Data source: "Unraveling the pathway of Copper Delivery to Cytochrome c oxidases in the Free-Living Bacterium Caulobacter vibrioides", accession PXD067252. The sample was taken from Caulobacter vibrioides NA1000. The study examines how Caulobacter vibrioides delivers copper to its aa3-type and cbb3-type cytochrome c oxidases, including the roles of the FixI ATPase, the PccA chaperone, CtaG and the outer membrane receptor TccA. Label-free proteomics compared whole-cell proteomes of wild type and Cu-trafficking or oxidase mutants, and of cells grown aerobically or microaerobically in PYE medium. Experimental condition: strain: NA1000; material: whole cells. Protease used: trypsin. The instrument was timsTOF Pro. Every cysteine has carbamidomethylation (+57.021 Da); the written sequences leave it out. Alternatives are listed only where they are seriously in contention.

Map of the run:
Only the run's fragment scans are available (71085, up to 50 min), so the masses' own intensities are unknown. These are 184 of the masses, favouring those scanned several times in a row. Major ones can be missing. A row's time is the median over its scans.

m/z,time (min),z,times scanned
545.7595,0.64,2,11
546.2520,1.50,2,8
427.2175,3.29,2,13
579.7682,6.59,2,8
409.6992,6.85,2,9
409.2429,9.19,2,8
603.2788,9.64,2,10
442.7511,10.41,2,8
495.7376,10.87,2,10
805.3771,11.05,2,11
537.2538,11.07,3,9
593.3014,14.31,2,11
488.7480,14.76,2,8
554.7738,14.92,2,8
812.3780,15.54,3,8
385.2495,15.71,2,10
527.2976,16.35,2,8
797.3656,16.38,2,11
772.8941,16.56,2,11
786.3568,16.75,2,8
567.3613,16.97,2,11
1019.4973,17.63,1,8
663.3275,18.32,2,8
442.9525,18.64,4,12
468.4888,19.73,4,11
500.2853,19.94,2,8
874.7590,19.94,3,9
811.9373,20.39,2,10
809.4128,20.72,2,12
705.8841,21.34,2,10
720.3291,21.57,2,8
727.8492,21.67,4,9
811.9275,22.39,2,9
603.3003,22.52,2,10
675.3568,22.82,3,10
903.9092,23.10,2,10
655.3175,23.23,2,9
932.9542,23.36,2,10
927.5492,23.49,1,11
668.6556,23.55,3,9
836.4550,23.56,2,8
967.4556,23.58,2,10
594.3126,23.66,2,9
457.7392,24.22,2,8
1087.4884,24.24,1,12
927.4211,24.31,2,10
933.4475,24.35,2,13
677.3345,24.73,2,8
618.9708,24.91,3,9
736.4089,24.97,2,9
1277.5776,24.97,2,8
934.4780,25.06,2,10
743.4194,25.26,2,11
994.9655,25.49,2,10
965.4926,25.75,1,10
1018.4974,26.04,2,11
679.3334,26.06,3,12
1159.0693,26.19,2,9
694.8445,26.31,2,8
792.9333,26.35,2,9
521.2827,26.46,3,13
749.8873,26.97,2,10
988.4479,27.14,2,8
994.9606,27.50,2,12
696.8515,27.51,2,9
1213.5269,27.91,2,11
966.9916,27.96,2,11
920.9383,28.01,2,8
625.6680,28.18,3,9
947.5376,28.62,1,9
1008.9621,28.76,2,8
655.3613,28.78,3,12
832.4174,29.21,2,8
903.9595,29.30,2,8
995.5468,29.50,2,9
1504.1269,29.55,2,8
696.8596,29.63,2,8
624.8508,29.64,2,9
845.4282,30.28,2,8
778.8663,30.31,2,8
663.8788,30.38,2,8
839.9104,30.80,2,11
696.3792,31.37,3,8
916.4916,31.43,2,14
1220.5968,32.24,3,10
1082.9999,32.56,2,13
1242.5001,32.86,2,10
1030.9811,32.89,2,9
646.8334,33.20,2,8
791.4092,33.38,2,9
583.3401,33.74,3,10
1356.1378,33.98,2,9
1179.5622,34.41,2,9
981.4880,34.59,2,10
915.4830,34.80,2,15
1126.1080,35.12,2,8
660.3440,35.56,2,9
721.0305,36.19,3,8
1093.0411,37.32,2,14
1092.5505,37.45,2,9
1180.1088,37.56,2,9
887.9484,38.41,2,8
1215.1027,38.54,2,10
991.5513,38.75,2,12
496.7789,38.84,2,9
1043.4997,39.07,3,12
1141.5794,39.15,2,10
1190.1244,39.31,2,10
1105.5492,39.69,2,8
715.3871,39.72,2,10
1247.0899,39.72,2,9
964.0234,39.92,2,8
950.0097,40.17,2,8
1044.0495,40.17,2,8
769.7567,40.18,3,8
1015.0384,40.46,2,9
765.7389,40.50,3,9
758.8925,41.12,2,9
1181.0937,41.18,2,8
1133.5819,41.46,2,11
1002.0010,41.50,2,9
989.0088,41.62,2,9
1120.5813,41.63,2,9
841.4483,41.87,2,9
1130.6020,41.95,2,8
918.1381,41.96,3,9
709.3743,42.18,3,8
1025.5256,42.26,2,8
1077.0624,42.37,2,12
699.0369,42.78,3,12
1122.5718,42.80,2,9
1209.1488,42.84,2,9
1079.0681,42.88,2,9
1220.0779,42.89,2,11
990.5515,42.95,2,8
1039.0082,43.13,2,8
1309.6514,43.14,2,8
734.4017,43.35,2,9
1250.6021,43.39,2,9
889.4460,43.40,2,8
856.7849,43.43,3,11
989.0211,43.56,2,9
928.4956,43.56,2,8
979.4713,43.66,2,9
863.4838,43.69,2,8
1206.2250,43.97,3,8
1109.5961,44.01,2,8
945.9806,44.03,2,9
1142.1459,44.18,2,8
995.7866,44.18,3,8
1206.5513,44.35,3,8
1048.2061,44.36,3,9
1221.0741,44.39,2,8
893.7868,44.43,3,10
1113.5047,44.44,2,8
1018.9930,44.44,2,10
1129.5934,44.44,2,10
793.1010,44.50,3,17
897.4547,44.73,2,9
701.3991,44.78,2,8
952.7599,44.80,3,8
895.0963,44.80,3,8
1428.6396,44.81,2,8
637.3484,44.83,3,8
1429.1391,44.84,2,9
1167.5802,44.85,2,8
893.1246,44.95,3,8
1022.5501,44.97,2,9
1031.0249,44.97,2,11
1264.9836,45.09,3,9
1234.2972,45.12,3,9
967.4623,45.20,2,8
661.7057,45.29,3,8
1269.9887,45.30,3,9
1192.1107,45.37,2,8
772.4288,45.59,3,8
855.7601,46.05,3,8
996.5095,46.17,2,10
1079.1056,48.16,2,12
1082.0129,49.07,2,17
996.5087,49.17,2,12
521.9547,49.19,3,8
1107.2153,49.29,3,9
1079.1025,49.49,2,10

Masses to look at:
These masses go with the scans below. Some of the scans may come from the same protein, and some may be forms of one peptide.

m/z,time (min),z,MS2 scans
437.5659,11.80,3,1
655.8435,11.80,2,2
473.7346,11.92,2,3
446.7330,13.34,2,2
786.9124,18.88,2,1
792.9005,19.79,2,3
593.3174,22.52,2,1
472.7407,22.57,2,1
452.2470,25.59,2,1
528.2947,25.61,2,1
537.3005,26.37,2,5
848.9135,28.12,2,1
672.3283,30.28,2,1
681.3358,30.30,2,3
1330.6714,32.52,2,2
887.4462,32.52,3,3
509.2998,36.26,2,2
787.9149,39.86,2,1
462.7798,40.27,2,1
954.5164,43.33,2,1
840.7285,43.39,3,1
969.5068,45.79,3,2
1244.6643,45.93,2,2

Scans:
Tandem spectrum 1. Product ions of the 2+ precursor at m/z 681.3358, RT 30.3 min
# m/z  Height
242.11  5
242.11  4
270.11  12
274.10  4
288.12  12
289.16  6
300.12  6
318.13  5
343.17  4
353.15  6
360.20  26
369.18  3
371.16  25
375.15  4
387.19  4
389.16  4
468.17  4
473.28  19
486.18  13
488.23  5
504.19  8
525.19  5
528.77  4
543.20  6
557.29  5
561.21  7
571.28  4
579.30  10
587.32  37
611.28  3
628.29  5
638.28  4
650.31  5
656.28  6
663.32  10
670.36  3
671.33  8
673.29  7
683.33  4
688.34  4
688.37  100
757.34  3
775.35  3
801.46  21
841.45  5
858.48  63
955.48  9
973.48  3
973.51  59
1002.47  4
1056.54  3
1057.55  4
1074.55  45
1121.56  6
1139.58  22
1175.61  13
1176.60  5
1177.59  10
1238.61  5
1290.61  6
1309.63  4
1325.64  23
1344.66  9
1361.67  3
Possible peptides:
1. DATTDGLTNLANR 99%
Annotated peaks: 688.37 -> y6; 858.48 -> y8; 973.51 -> y9; 1074.55 -> y10; 587.32 -> y5; 360.20 -> y3; 371.16 -> b4-18; 801.46 -> y7; 473.28 -> y4; 486.18 -> b5-18; 1175.61 -> y11; 270.11 -> b3-18; 288.12 -> b3; 579.30 -> y11-18^2; 504.19 -> b5; 561.21 -> b6; 543.20 -> b6-18; 656.28 -> b7-18; 289.16 -> y2; 300.12 -> TTD-18 internal; 1176.60 -> y11 iso1; 318.13 -> TTD internal; 841.45 -> y8-17; 375.15 -> TTDG internal; 528.77 -> y10-18^2; 1002.47 -> b10; 389.16 -> b4; 343.17 -> y3-17; 274.10 -> TDG internal; 387.19 -> TDGL internal; 670.36 -> y6-18; 1361.67 -> prec; 757.34 -> b8-18; 1056.54 -> y10-18; 775.35 -> b8

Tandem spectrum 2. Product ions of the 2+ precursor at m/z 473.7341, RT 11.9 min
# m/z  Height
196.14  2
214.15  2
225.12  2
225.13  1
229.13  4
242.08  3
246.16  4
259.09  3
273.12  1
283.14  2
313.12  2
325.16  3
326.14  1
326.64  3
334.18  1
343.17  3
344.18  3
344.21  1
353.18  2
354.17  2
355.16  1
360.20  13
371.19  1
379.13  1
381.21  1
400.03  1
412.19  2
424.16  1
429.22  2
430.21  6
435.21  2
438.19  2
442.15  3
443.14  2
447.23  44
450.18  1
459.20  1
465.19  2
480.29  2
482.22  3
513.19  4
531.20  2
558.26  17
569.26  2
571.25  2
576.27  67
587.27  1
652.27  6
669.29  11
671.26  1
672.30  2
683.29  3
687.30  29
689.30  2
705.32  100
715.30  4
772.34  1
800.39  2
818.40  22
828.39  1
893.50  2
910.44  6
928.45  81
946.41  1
Possible peptides:
1. QLEESNAR 99%
Annotated peaks: 705.32 -> y6; 576.27 -> y5; 447.23 -> y4; 687.30 -> y6-18; 818.40 -> y7; 558.26 -> y5-18; 360.20 -> y3; 430.21 -> y4-17; 246.16 -> y2; 229.13 -> y2-17; 683.29 -> b6-18; 482.22 -> b4-18; 343.17 -> y3-17; 354.17 -> b3-17; 214.15 -> a2; 800.39 -> y7-18; 225.12 -> b2-17; 429.22 -> y4-18; 569.26 -> b5-18; 353.18 -> b3-18; 371.19 -> b3; 273.12 -> SNA internal; 772.34 -> b7; 587.27 -> b5

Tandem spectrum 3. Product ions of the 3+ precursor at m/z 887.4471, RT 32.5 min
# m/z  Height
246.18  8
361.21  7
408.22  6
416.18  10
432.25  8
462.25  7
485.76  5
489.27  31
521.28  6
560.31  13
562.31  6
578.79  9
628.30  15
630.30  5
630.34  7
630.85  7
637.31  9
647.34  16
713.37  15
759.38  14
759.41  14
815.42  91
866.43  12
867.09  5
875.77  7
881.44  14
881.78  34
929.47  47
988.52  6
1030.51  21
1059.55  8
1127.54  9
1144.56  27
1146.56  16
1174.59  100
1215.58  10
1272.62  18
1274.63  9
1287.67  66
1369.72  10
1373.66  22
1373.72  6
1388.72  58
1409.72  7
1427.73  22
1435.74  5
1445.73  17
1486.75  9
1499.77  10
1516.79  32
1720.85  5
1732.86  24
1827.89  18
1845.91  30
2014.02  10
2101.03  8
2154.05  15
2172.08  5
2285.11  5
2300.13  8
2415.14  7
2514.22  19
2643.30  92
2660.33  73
Possible peptides:
1. TGFRPTVGATADITGANTNPASAGADVK 99%
Annotated peaks: 1174.59 -> b12; 815.42 -> y9; 2660.33 -> prec; 1287.67 -> b13; 1388.72 -> b14; 929.47 -> y10; 881.78 -> prec-17^3; 1516.79 -> b16; 489.27 -> y5; 1845.91 -> b19; 1144.56 -> y12; 1373.66 -> y15; 1427.73 -> b15-18; 1030.51 -> y11; 2514.22 -> b27; 1827.89 -> b19-18; 1272.62 -> y14; 1445.73 -> b15; 647.34 -> y7; 2154.05 -> b23-18; 628.30 -> y14-17^2; 759.41 -> b7; 881.44 -> prec-18^3; 560.31 -> y6; 866.43 -> b18^2; 2014.02 -> b21; 1215.58 -> y13; 1499.77 -> b16-17; 1486.75 -> y16; 578.79 -> b12-18^2; 1127.54 -> y12-17; 2101.03 -> b22; 2300.13 -> b25; 432.25 -> y4; 246.18 -> y2; 1059.55 -> b11; 462.25 -> b4; 2415.14 -> b26; 361.21 -> y3; 988.52 -> b10; 408.22 -> y9^2; 521.28 -> b11-18^2; 2172.08 -> b23; 485.76 -> b10-18^2; 630.30 -> y7-17

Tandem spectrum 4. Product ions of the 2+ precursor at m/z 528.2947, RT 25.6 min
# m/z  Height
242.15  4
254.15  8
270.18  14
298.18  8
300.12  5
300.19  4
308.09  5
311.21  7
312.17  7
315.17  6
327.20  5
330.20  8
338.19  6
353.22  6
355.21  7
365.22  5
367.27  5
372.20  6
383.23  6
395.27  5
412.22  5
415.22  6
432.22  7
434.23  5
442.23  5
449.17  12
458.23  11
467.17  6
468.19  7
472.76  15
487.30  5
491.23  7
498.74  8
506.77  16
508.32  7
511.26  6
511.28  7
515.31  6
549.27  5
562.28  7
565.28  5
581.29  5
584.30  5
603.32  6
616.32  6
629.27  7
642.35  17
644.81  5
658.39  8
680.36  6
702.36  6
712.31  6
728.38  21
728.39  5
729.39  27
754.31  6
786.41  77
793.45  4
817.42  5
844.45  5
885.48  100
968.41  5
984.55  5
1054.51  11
Possible peptides:
1. AVVGSIAEAT[Dehydrated]R 75%
2. AVVGSIAE[Dehydrated]ATR 15%
3. something unlisted 10%
Too few site-determining ions to place the modification firmly.
Annotated peaks for the first candidate: 885.48 -> y9; 786.41 -> y8; 729.39 -> y7; 642.35 -> y6; 270.18 -> b3; 458.23 -> y4; 312.17 -> y3-17; 511.26 -> y5-18; 327.20 -> b4; 984.55 -> y10

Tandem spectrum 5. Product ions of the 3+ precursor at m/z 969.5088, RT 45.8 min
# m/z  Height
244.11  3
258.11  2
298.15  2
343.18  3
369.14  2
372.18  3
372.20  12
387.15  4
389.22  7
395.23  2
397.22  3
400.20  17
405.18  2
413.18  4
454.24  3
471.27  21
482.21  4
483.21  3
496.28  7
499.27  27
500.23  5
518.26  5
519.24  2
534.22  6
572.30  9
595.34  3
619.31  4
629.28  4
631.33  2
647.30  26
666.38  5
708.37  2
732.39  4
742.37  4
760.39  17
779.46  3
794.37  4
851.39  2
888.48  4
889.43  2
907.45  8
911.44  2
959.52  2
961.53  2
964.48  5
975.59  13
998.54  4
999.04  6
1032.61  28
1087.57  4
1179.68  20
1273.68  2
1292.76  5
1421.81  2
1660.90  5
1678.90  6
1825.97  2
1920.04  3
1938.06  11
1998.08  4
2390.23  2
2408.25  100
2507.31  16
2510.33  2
Possible peptides:
1. GVGWVPWEPVVQAIDSVGAASTKPPSGSK 90%
Annotated peaks: 2408.25 -> y24; 499.27 -> b5; 471.27 -> a5; 400.20 -> b4; 2507.31 -> y25; 372.20 -> a4; 572.30 -> y6; 999.04 -> y21^2 iso1; 413.18 -> PWE internal; 1087.57 -> y12; 998.54 -> y21^2; 888.48 -> y9; 343.18 -> VGW internal; 1273.68 -> y14; 911.44 -> b8; 2390.23 -> y24-18; 959.52 -> y10; 708.37 -> PWEPVV internal

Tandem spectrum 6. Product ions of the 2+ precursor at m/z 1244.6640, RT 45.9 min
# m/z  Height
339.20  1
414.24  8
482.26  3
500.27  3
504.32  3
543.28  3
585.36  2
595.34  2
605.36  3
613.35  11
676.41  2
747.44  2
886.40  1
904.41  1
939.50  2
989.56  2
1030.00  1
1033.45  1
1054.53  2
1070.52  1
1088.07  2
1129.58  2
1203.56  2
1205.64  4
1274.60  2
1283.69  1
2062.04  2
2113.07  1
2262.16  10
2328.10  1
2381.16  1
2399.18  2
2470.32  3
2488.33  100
Possible peptides:
1. LISLGEPMTELVSEELAATFLPK 90%
Annotated peaks: 2488.33 -> prec; 613.35 -> b6; 2262.16 -> y21; 1205.64 -> y11; 605.36 -> y5; 504.32 -> y4; 1088.07 -> y20^2; 2062.04 -> y19; 595.34 -> b6-18; 747.44 -> y7; 676.41 -> y6; 585.36 -> a6; 989.56 -> y9; 1283.69 -> b12

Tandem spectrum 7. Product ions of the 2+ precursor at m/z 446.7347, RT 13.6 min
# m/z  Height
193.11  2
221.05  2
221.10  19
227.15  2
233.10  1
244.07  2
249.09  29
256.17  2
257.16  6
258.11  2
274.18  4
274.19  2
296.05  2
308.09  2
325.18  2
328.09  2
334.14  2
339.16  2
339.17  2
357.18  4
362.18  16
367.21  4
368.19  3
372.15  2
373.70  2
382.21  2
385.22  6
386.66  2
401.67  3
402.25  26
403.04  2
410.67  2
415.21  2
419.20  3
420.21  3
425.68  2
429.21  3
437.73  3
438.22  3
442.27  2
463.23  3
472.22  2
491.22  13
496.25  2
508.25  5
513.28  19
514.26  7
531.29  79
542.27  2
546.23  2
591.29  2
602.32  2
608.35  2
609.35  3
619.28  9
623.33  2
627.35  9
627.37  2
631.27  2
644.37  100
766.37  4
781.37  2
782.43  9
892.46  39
Possible peptides:
1. [Glu->pyro-Glu]-EHLEQVR 60%
2. something unlisted 40%
Annotated peaks: 644.37 -> y5; 531.29 -> y4; 892.46 -> prec; 249.09 -> b2; 402.25 -> y3; 513.28 -> y4-18; 221.10 -> a2; 362.18 -> b3; 491.22 -> b4; 619.28 -> b5; 627.35 -> y5-17; 514.26 -> y4-17; 385.22 -> y3-17; 257.16 -> y2-17; 508.25 -> HLEQ internal; 357.18 -> EQV internal; 438.22 -> prec-17^2; 437.73 -> prec-18^2; 591.29 -> a5; 256.17 -> y2-18; 274.19 -> y2

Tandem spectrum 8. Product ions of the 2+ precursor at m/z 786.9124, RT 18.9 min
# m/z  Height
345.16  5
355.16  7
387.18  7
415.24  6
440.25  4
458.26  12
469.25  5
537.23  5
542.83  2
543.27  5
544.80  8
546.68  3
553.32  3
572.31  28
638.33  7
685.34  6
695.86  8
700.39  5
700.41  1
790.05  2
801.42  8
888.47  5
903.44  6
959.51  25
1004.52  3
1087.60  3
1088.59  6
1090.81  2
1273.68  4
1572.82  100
Against scan 5, this peptide measures about 1333.69 Da lighter. The peaks in common include that scan's y6, y9, y10 and y14.
Possible peptides:
1. AIDSVGAASTKPPSGSK 90%
Annotated peaks: 572.31 -> y6; 959.51 -> y10; 387.18 -> b4; 685.34 -> b8; 700.39 -> y7; 888.47 -> y9; 543.27 -> b6; 1273.68 -> y14

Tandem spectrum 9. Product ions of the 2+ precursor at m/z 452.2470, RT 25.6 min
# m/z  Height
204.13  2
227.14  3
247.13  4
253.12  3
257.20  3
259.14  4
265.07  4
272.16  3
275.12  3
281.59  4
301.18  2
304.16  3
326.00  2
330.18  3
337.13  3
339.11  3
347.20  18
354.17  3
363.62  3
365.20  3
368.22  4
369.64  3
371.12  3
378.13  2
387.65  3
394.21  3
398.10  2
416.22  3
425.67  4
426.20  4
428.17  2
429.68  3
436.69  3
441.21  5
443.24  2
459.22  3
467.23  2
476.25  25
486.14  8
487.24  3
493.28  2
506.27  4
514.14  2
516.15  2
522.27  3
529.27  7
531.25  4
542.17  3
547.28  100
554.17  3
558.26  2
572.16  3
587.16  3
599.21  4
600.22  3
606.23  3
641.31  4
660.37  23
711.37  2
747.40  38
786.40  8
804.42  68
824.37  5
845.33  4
Possible peptides:
1. VGSIAEATR 99%
Annotated peaks: 547.28 -> y5; 804.42 -> y8; 747.40 -> y7; 476.25 -> y4; 660.37 -> y6; 347.20 -> y3; 786.40 -> y8-18; 529.27 -> y5-18; 259.14 -> y2-17; 330.18 -> y3-17; 394.21 -> y8-17^2; 459.22 -> y4-17; 272.16 -> SIA internal; 365.20 -> y7-18^2; 443.24 -> prec-18^2; 711.37 -> b8-18

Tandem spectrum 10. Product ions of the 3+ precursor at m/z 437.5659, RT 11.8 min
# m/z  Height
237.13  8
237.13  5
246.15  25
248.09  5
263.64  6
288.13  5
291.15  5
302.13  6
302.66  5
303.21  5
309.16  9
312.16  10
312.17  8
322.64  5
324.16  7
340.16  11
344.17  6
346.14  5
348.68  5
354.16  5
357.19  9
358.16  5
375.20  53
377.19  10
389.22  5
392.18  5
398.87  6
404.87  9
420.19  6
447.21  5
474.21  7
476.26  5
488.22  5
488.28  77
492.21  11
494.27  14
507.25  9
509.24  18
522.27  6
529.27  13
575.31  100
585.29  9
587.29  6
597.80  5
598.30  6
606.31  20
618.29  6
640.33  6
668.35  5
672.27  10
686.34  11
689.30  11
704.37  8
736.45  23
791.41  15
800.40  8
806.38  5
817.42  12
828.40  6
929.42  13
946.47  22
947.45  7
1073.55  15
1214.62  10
Possible peptides:
1. VHKENQSLEAR 99%
Annotated peaks: 575.31 -> y5; 488.28 -> y4; 375.20 -> y3; 246.15 -> y2; 946.47 -> y8; 606.31 -> y10^2; 494.27 -> b4; 529.27 -> y9-17^2; 929.42 -> y8-17; 817.42 -> y7; 686.34 -> y6-17; 357.19 -> y3-18; 800.40 -> y7-17; 476.26 -> b4-18; 806.38 -> b7-17; 597.80 -> y10-17^2; 237.13 -> b2

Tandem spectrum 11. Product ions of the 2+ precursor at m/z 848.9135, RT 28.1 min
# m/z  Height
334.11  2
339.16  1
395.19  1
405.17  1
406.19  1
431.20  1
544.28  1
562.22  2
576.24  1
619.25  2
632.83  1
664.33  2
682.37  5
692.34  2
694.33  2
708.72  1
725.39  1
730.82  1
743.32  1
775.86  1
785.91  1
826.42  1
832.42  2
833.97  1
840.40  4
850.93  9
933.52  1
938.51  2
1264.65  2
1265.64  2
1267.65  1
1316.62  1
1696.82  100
Possible peptides:
1. MSDVETTLRGPEAYK 90%
Annotated peaks: 1696.82 -> prec; 682.37 -> y12^2; 840.40 -> prec-17^2; 664.33 -> y6; 334.11 -> b3; 1265.64 -> y11 iso1; 694.33 -> b13^2; 1264.65 -> y11; 562.22 -> b5; 775.86 -> b14^2; 632.83 -> y11^2; 1316.62 -> b12; 933.52 -> y8

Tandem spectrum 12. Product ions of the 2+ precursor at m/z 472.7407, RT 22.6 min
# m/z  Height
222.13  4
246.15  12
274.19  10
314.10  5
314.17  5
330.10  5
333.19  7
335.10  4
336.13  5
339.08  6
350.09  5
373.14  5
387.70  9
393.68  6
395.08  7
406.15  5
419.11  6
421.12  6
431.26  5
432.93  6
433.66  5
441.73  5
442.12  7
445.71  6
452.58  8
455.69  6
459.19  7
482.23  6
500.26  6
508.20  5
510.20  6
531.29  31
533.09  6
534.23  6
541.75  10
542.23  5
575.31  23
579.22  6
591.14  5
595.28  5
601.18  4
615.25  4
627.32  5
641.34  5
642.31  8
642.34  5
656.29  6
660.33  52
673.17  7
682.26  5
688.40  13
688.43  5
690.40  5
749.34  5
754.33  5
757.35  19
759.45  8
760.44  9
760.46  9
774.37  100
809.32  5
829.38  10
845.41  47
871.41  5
Possible peptides:
1. VANEEQVR 99%
Annotated peaks: 774.37 -> y6; 660.33 -> y5; 845.41 -> y7; 531.29 -> y4; 757.35 -> y6-17; 274.19 -> y2; 387.70 -> y6^2; 642.31 -> y5-18

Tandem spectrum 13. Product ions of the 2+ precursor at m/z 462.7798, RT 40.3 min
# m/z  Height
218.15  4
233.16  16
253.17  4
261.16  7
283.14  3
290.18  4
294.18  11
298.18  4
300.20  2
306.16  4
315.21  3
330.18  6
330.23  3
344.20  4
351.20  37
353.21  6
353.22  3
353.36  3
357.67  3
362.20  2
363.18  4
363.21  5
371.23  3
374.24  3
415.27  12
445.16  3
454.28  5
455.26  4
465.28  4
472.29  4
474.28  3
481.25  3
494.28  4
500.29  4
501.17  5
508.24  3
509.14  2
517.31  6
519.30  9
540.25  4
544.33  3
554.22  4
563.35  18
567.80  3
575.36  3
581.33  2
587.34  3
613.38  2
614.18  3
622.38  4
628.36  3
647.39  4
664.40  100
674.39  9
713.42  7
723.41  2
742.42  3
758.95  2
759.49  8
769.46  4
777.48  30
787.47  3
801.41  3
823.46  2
Possible peptides:
1. FLTVIGFK 99%
Annotated peaks: 664.40 -> y6; 351.20 -> y3; 777.48 -> y7; 563.35 -> y5; 233.16 -> a2; 294.18 -> y2; 759.49 -> y7-18; 261.16 -> b2; 344.20 -> b3-18; 647.39 -> y6-17; 371.23 -> TVIG internal; 362.20 -> b3; 613.38 -> b6-18

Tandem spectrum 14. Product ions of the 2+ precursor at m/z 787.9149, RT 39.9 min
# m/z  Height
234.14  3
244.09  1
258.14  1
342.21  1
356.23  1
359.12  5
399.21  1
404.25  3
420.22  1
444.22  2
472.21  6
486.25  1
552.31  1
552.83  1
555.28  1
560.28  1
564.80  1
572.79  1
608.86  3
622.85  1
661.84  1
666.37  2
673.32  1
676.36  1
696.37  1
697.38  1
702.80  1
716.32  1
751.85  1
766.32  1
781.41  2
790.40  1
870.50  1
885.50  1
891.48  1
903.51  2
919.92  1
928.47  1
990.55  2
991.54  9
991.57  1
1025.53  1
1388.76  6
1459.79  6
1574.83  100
Possible peptides:
1. DAGDILSKELEAVSK 50%
2. DAGDLLSKELEAVSK 50%
The I/L forms fit the peaks equally well.
Annotated peaks for the first candidate: 1574.83 -> prec; 1459.79 -> y14; 472.21 -> b5; 1388.76 -> y13; 359.12 -> b4; 404.25 -> y4; 234.14 -> y2; 608.86 -> y11^2; 903.51 -> y8; 990.55 -> y9; 666.37 -> y12^2; 552.31 -> y10^2; 1025.53 -> b10-17; 244.09 -> b3; 885.50 -> y8-18

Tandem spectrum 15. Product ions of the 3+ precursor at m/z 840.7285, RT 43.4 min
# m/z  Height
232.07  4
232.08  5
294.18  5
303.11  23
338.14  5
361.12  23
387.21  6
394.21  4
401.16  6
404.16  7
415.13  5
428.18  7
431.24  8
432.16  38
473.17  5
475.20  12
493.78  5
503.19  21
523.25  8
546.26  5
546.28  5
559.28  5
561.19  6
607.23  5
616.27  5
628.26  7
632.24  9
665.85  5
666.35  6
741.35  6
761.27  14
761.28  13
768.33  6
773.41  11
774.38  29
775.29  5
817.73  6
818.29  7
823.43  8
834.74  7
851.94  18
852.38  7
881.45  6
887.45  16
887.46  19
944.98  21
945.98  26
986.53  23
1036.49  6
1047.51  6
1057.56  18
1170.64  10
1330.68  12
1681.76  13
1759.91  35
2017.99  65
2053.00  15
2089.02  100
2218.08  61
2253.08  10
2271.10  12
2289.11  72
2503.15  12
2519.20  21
Possible peptides:
1. ACAEAEEGGTTICLAVLDIDHFK 99%
Annotated peaks: 2089.02 -> y19; 2289.11 -> y21; 2017.99 -> y18; 2218.08 -> y20; 432.16 -> b4; 1759.91 -> y16; 774.38 -> y6; 303.11 -> b3; 986.53 -> y8; 361.12 -> CAE internal; 503.19 -> b5; 944.98 -> y17^2; 887.46 -> y7; 1057.56 -> y9; 851.94 -> y15^2; 761.27 -> b7; 1330.68 -> y11; 2271.10 -> y21-18; 475.20 -> a5; 1170.64 -> y10; 632.24 -> b6; 823.43 -> y14^2; 431.24 -> y3; 404.16 -> a4; 834.74 -> prec-18^3; 818.29 -> b8; 401.16 -> AEAE internal; 1036.49 -> y19-17^2; 666.35 -> y11^2 iso1; 665.85 -> y11^2; 294.18 -> y2; 232.08 -> b2; 546.26 -> y4; 493.78 -> y8^2

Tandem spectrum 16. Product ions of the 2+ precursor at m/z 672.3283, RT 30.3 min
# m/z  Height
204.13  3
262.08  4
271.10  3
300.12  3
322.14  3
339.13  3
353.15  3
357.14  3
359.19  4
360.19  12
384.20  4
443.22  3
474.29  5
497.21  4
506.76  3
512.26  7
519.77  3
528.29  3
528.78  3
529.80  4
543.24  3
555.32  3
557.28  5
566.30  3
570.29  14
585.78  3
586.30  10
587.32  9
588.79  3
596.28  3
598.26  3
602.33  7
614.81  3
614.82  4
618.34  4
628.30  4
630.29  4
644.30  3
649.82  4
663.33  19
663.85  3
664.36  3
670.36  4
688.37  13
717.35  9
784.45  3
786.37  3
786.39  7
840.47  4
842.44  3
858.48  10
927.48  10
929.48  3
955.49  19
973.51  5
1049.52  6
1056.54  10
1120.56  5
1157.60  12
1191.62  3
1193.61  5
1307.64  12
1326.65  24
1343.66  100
Relative to scan 1, the neutral mass is about 18.01 Da lighter. Recurring here: that scan's y3, y5, y6, y8 and y9. Shifted by that mass: that scan's y10 to 1056.54, y11 to 1157.60.
Possible peptides:
1. DATT[Dehydrated]DGLTNLANR 70%
2. DATTD[Dehydrated]GLTNLANR 15%
3. something unlisted 15%
Too few site-determining ions to place the modification firmly.
Annotated peaks for the first candidate: 1343.66 -> prec; 663.33 -> prec-18^2; 955.49 -> y9-18; 570.29 -> y5-17; 688.37 -> y6; 1157.60 -> y11; 360.19 -> y3; 1056.54 -> y10; 858.48 -> y8; 587.32 -> y5; 973.51 -> y9; 614.82 -> y12^2; 670.36 -> y6-18; 840.47 -> y8-18; 519.77 -> y10-18^2; 528.78 -> y10^2; 300.12 -> TT[Dehydrated]D internal; 357.14 -> TT[Dehydrated]DG internal; 353.15 -> b4-18

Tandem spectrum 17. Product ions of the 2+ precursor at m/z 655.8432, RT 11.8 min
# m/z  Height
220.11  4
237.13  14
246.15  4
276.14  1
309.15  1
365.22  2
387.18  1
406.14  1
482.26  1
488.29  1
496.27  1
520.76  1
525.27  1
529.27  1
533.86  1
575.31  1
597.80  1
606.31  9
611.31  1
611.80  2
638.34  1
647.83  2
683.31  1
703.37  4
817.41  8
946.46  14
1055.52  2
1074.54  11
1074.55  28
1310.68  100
The same neutral mass as scan 10, in a different charge state and at about the same time. Recurring here: that scan's b2, y2, y5, y7, y8 and y10^2.
Possible peptides:
1. VHKENQSLEAR 99%
Annotated peaks: 1310.68 -> prec; 1074.55 -> y9; 237.13 -> b2; 946.46 -> y8; 606.31 -> y10^2; 817.41 -> y7; 703.37 -> y6; 246.15 -> y2; 365.22 -> b3; 529.27 -> y9-17^2; 575.31 -> y5; 597.80 -> y10-17^2

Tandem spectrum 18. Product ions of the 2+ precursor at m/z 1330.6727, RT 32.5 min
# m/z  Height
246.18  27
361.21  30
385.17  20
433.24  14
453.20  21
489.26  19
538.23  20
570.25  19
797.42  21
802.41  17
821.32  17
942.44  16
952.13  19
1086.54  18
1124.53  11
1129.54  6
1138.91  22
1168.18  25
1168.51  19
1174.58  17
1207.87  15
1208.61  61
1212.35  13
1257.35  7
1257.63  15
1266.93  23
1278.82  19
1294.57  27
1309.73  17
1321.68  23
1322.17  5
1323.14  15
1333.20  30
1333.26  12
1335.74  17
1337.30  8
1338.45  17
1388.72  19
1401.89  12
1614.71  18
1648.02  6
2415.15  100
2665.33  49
The same neutral mass as scan 3, at another charge and at about the same time. The peaks in common include that scan's b12, b14, b26, y2, y3 and y5.
Possible peptides:
1. TGFRPTVGATADITGANTNPASAGADVK 60%
2. something unlisted 40%
Annotated peaks: 2415.15 -> b26; 361.21 -> y3; 246.18 -> y2; 1321.68 -> prec-18^2; 797.42 -> y9-18; 1388.72 -> b14; 489.26 -> y5; 1086.54 -> b23^2; 1174.58 -> b12; 942.44 -> y21-18^2; 1257.63 -> b27^2; 1322.17 -> prec-17^2

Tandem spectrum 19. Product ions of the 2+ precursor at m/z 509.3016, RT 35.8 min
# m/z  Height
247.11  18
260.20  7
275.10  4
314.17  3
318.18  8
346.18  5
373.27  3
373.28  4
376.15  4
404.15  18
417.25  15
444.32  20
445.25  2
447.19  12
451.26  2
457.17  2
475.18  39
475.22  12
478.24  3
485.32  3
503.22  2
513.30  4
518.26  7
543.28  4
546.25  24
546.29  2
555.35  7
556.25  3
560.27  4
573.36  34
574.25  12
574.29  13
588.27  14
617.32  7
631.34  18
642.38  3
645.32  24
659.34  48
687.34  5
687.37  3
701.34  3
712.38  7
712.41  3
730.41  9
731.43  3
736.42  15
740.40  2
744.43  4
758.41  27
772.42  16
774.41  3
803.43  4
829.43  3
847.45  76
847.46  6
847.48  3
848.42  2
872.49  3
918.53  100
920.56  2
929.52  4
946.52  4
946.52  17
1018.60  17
Possible peptides:
1. VATSTQGLIK 85%
2. something unlisted 15%
Annotated peaks: 918.53 -> y9; 758.41 -> b8; 645.32 -> b7; 730.41 -> a8; 260.20 -> y2; 617.32 -> a7; 373.28 -> y3; 847.48 -> y8; 642.38 -> y6-17; 740.40 -> b8-18; 451.26 -> y9-17^2

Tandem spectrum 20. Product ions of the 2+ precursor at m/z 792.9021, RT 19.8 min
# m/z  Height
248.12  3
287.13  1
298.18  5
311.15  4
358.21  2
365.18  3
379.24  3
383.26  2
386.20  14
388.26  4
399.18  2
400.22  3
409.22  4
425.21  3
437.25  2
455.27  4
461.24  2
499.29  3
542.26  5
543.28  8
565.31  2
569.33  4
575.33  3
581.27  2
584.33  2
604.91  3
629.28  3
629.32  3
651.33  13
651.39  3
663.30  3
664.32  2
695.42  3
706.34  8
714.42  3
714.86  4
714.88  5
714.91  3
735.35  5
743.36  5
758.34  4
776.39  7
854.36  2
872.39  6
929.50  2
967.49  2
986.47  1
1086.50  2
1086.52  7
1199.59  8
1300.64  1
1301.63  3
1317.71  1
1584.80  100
Possible peptides:
1. VGQTLTINQ[Deamidated]SHGGSGK 95%
Annotated peaks: 1584.80 -> prec; 386.20 -> b4; 1199.59 -> y12; 706.34 -> y14-17^2; 1086.52 -> y11; 872.39 -> y9; 542.26 -> y6; 743.36 -> y15^2; 714.86 -> y14^2; 758.34 -> y8; 499.29 -> b5; 400.22 -> GQTL internal; 695.42 -> b7-18; 358.21 -> a4; 854.36 -> y9-18; 287.13 -> GQT internal; 1300.64 -> y13

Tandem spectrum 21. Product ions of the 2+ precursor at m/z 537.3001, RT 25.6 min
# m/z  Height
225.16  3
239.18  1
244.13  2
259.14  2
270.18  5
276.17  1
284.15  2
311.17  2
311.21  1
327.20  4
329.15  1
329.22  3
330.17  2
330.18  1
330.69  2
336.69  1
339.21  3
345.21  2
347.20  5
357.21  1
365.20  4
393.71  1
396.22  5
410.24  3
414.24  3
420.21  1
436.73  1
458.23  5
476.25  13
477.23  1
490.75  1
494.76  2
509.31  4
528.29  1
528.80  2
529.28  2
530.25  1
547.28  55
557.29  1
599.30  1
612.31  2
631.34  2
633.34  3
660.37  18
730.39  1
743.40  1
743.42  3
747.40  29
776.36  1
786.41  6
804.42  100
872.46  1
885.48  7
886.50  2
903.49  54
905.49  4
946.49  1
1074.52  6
Compared with scan 9, the neutral mass is about 170.11 Da heavier. Shared peaks include scan 9's y3, y4, y5, y6, y7 and y8.
Possible peptides:
1. AVVGSIAEATR 99%
Annotated peaks: 804.42 -> y8; 547.28 -> y5; 903.49 -> y9; 747.40 -> y7; 660.37 -> y6; 476.25 -> y4; 885.48 -> y9-18; 786.41 -> y8-18; 347.20 -> y3; 270.18 -> b3; 458.23 -> y4-18; 327.20 -> b4; 509.31 -> b6-18; 365.20 -> y7-18^2; 414.24 -> b5; 259.14 -> y2-17; 244.13 -> VGS internal; 330.69 -> y6^2; 330.17 -> y3-17; 276.17 -> y2; 393.71 -> y8-18^2; 357.21 -> VGSI internal; 530.25 -> y5-17

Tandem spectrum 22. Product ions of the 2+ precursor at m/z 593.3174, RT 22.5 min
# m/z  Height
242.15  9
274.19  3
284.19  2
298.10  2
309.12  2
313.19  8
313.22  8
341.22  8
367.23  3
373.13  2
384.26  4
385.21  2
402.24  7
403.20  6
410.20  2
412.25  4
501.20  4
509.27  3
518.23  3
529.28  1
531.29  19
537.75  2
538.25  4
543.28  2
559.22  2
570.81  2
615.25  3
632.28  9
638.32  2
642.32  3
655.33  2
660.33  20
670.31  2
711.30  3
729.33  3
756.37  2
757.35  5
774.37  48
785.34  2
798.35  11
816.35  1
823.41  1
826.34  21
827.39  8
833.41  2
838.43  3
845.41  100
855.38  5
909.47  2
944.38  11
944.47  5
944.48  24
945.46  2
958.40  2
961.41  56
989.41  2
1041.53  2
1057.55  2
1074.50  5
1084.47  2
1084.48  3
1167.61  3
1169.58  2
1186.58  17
Relative to scan 12, this peptide measures about 241.15 Da heavier. Shared peaks include that scan's y2, y4, y5, y6 and y7.
Possible peptides:
1. AGLVANEEQVR 99%
Annotated peaks: 845.41 -> y7; 774.37 -> y6; 944.48 -> y8; 660.33 -> y5; 531.29 -> y4; 242.15 -> b3; 341.22 -> b4; 313.22 -> a4; 827.39 -> y7-18; 402.24 -> y3; 757.35 -> y6-17; 384.26 -> a5; 412.25 -> b5; 642.32 -> y5-18; 509.27 -> b6-17; 274.19 -> y2; 385.21 -> y3-17; 655.33 -> b7; 373.13 -> NEE internal; 638.32 -> b7-17; 756.37 -> y6-18; 1057.55 -> y9; 529.28 -> y9^2

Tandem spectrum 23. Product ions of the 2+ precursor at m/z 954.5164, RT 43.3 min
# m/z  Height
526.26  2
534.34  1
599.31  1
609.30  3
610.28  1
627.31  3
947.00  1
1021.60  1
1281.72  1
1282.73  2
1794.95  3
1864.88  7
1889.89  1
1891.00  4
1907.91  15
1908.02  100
Possible peptides:
1. LPNNSTPYSSTIVFLVR 90%
Annotated peaks: 1908.02 -> prec; 1794.95 -> y16; 609.30 -> b6-18; 627.31 -> b6; 526.26 -> b5; 534.34 -> y4; 610.28 -> b6-17; 1281.72 -> y11; 599.31 -> a6; 1021.60 -> y9

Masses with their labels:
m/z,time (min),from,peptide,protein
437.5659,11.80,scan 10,VHKENQSLEAR,dgcB
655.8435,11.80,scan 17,VHKENQSLEAR,dgcB
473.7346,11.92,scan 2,QLEESNAR,rsaFb
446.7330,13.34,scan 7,[Glu->pyro-Glu]-EHLEQVR (uncertain),"dgcB, if the peptide is right"
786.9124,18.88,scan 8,AIDSVGAASTKPPSGSK,rsaFb
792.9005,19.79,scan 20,VGQTLTINQ[Deamidated]SHGGSGK,"ABC-type sulfate transport system, periplasmic component (A0A0H3C475)"
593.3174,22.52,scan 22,AGLVANEEQVR,rsaFb
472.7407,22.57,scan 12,VANEEQVR,rsaFb
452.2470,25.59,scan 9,VGSIAEATR,dgcB
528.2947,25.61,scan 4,AVVGSIAEAT[Dehydrated]R (site uncertain),dgcB
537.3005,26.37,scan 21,AVVGSIAEATR,dgcB
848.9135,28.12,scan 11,MSDVETTLRGPEAYK,dgcB
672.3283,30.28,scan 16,DATT[Dehydrated]DGLTNLANR (site uncertain),dgcB
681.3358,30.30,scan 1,DATTDGLTNLANR,dgcB
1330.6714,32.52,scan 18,TGFRPTVGATADITGANTNPASAGADVK (uncertain),"rsaFb, if the peptide is right"
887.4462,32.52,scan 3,TGFRPTVGATADITGANTNPASAGADVK,rsaFb
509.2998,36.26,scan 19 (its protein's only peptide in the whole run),VATSTQGLIK,Iron transporter (A0A258CP80) (rests on one peptide)
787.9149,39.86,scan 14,DAGDILSKELEAVSK (I or L uncertain),dgcB
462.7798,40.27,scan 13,FLTVIGFK,lnt
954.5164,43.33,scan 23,LPNNSTPYSSTIVFLVR,"ABC-type sulfate transport system, periplasmic component (A0A0H3C475)"
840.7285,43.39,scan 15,ACAEAEEGGTTICLAVLDIDHFK,dgcB
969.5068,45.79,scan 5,GVGWVPWEPVVQAIDSVGAASTKPPSGSK,rsaFb
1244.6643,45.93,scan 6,LISLGEPMTELVSEELAATFLPK,dgcB

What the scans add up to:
- Scans 1, 4, 6, 9, 10, 11, 14, 15, 16, 17 and 21: 8 peptides of diguanylate cyclase (dgcB, A0A0H3CAN8). These scans cover residues 1-15, 57-79, 88-102, 136-146, 148-158, 179-191 and 201-223 of its 353 residues. Scan 7 may belong here too.
- Scans 2, 3, 5, 8, 12 and 22: 6 peptides of Type I secretion outer membrane protein rsaFb (rsaFb, A0A0H3C7S5). These scans cover residues 66-93, 169-176, 363-373 and 455-483 of its 483 residues. Scan 18 may belong here too.
- Scans 20 and 23: 2 peptides of ABC-type sulfate transport system, periplasmic component (CCNA_00288, A0A0H3C475). These scans cover residues 70-85 and 125-141 of its 349 residues.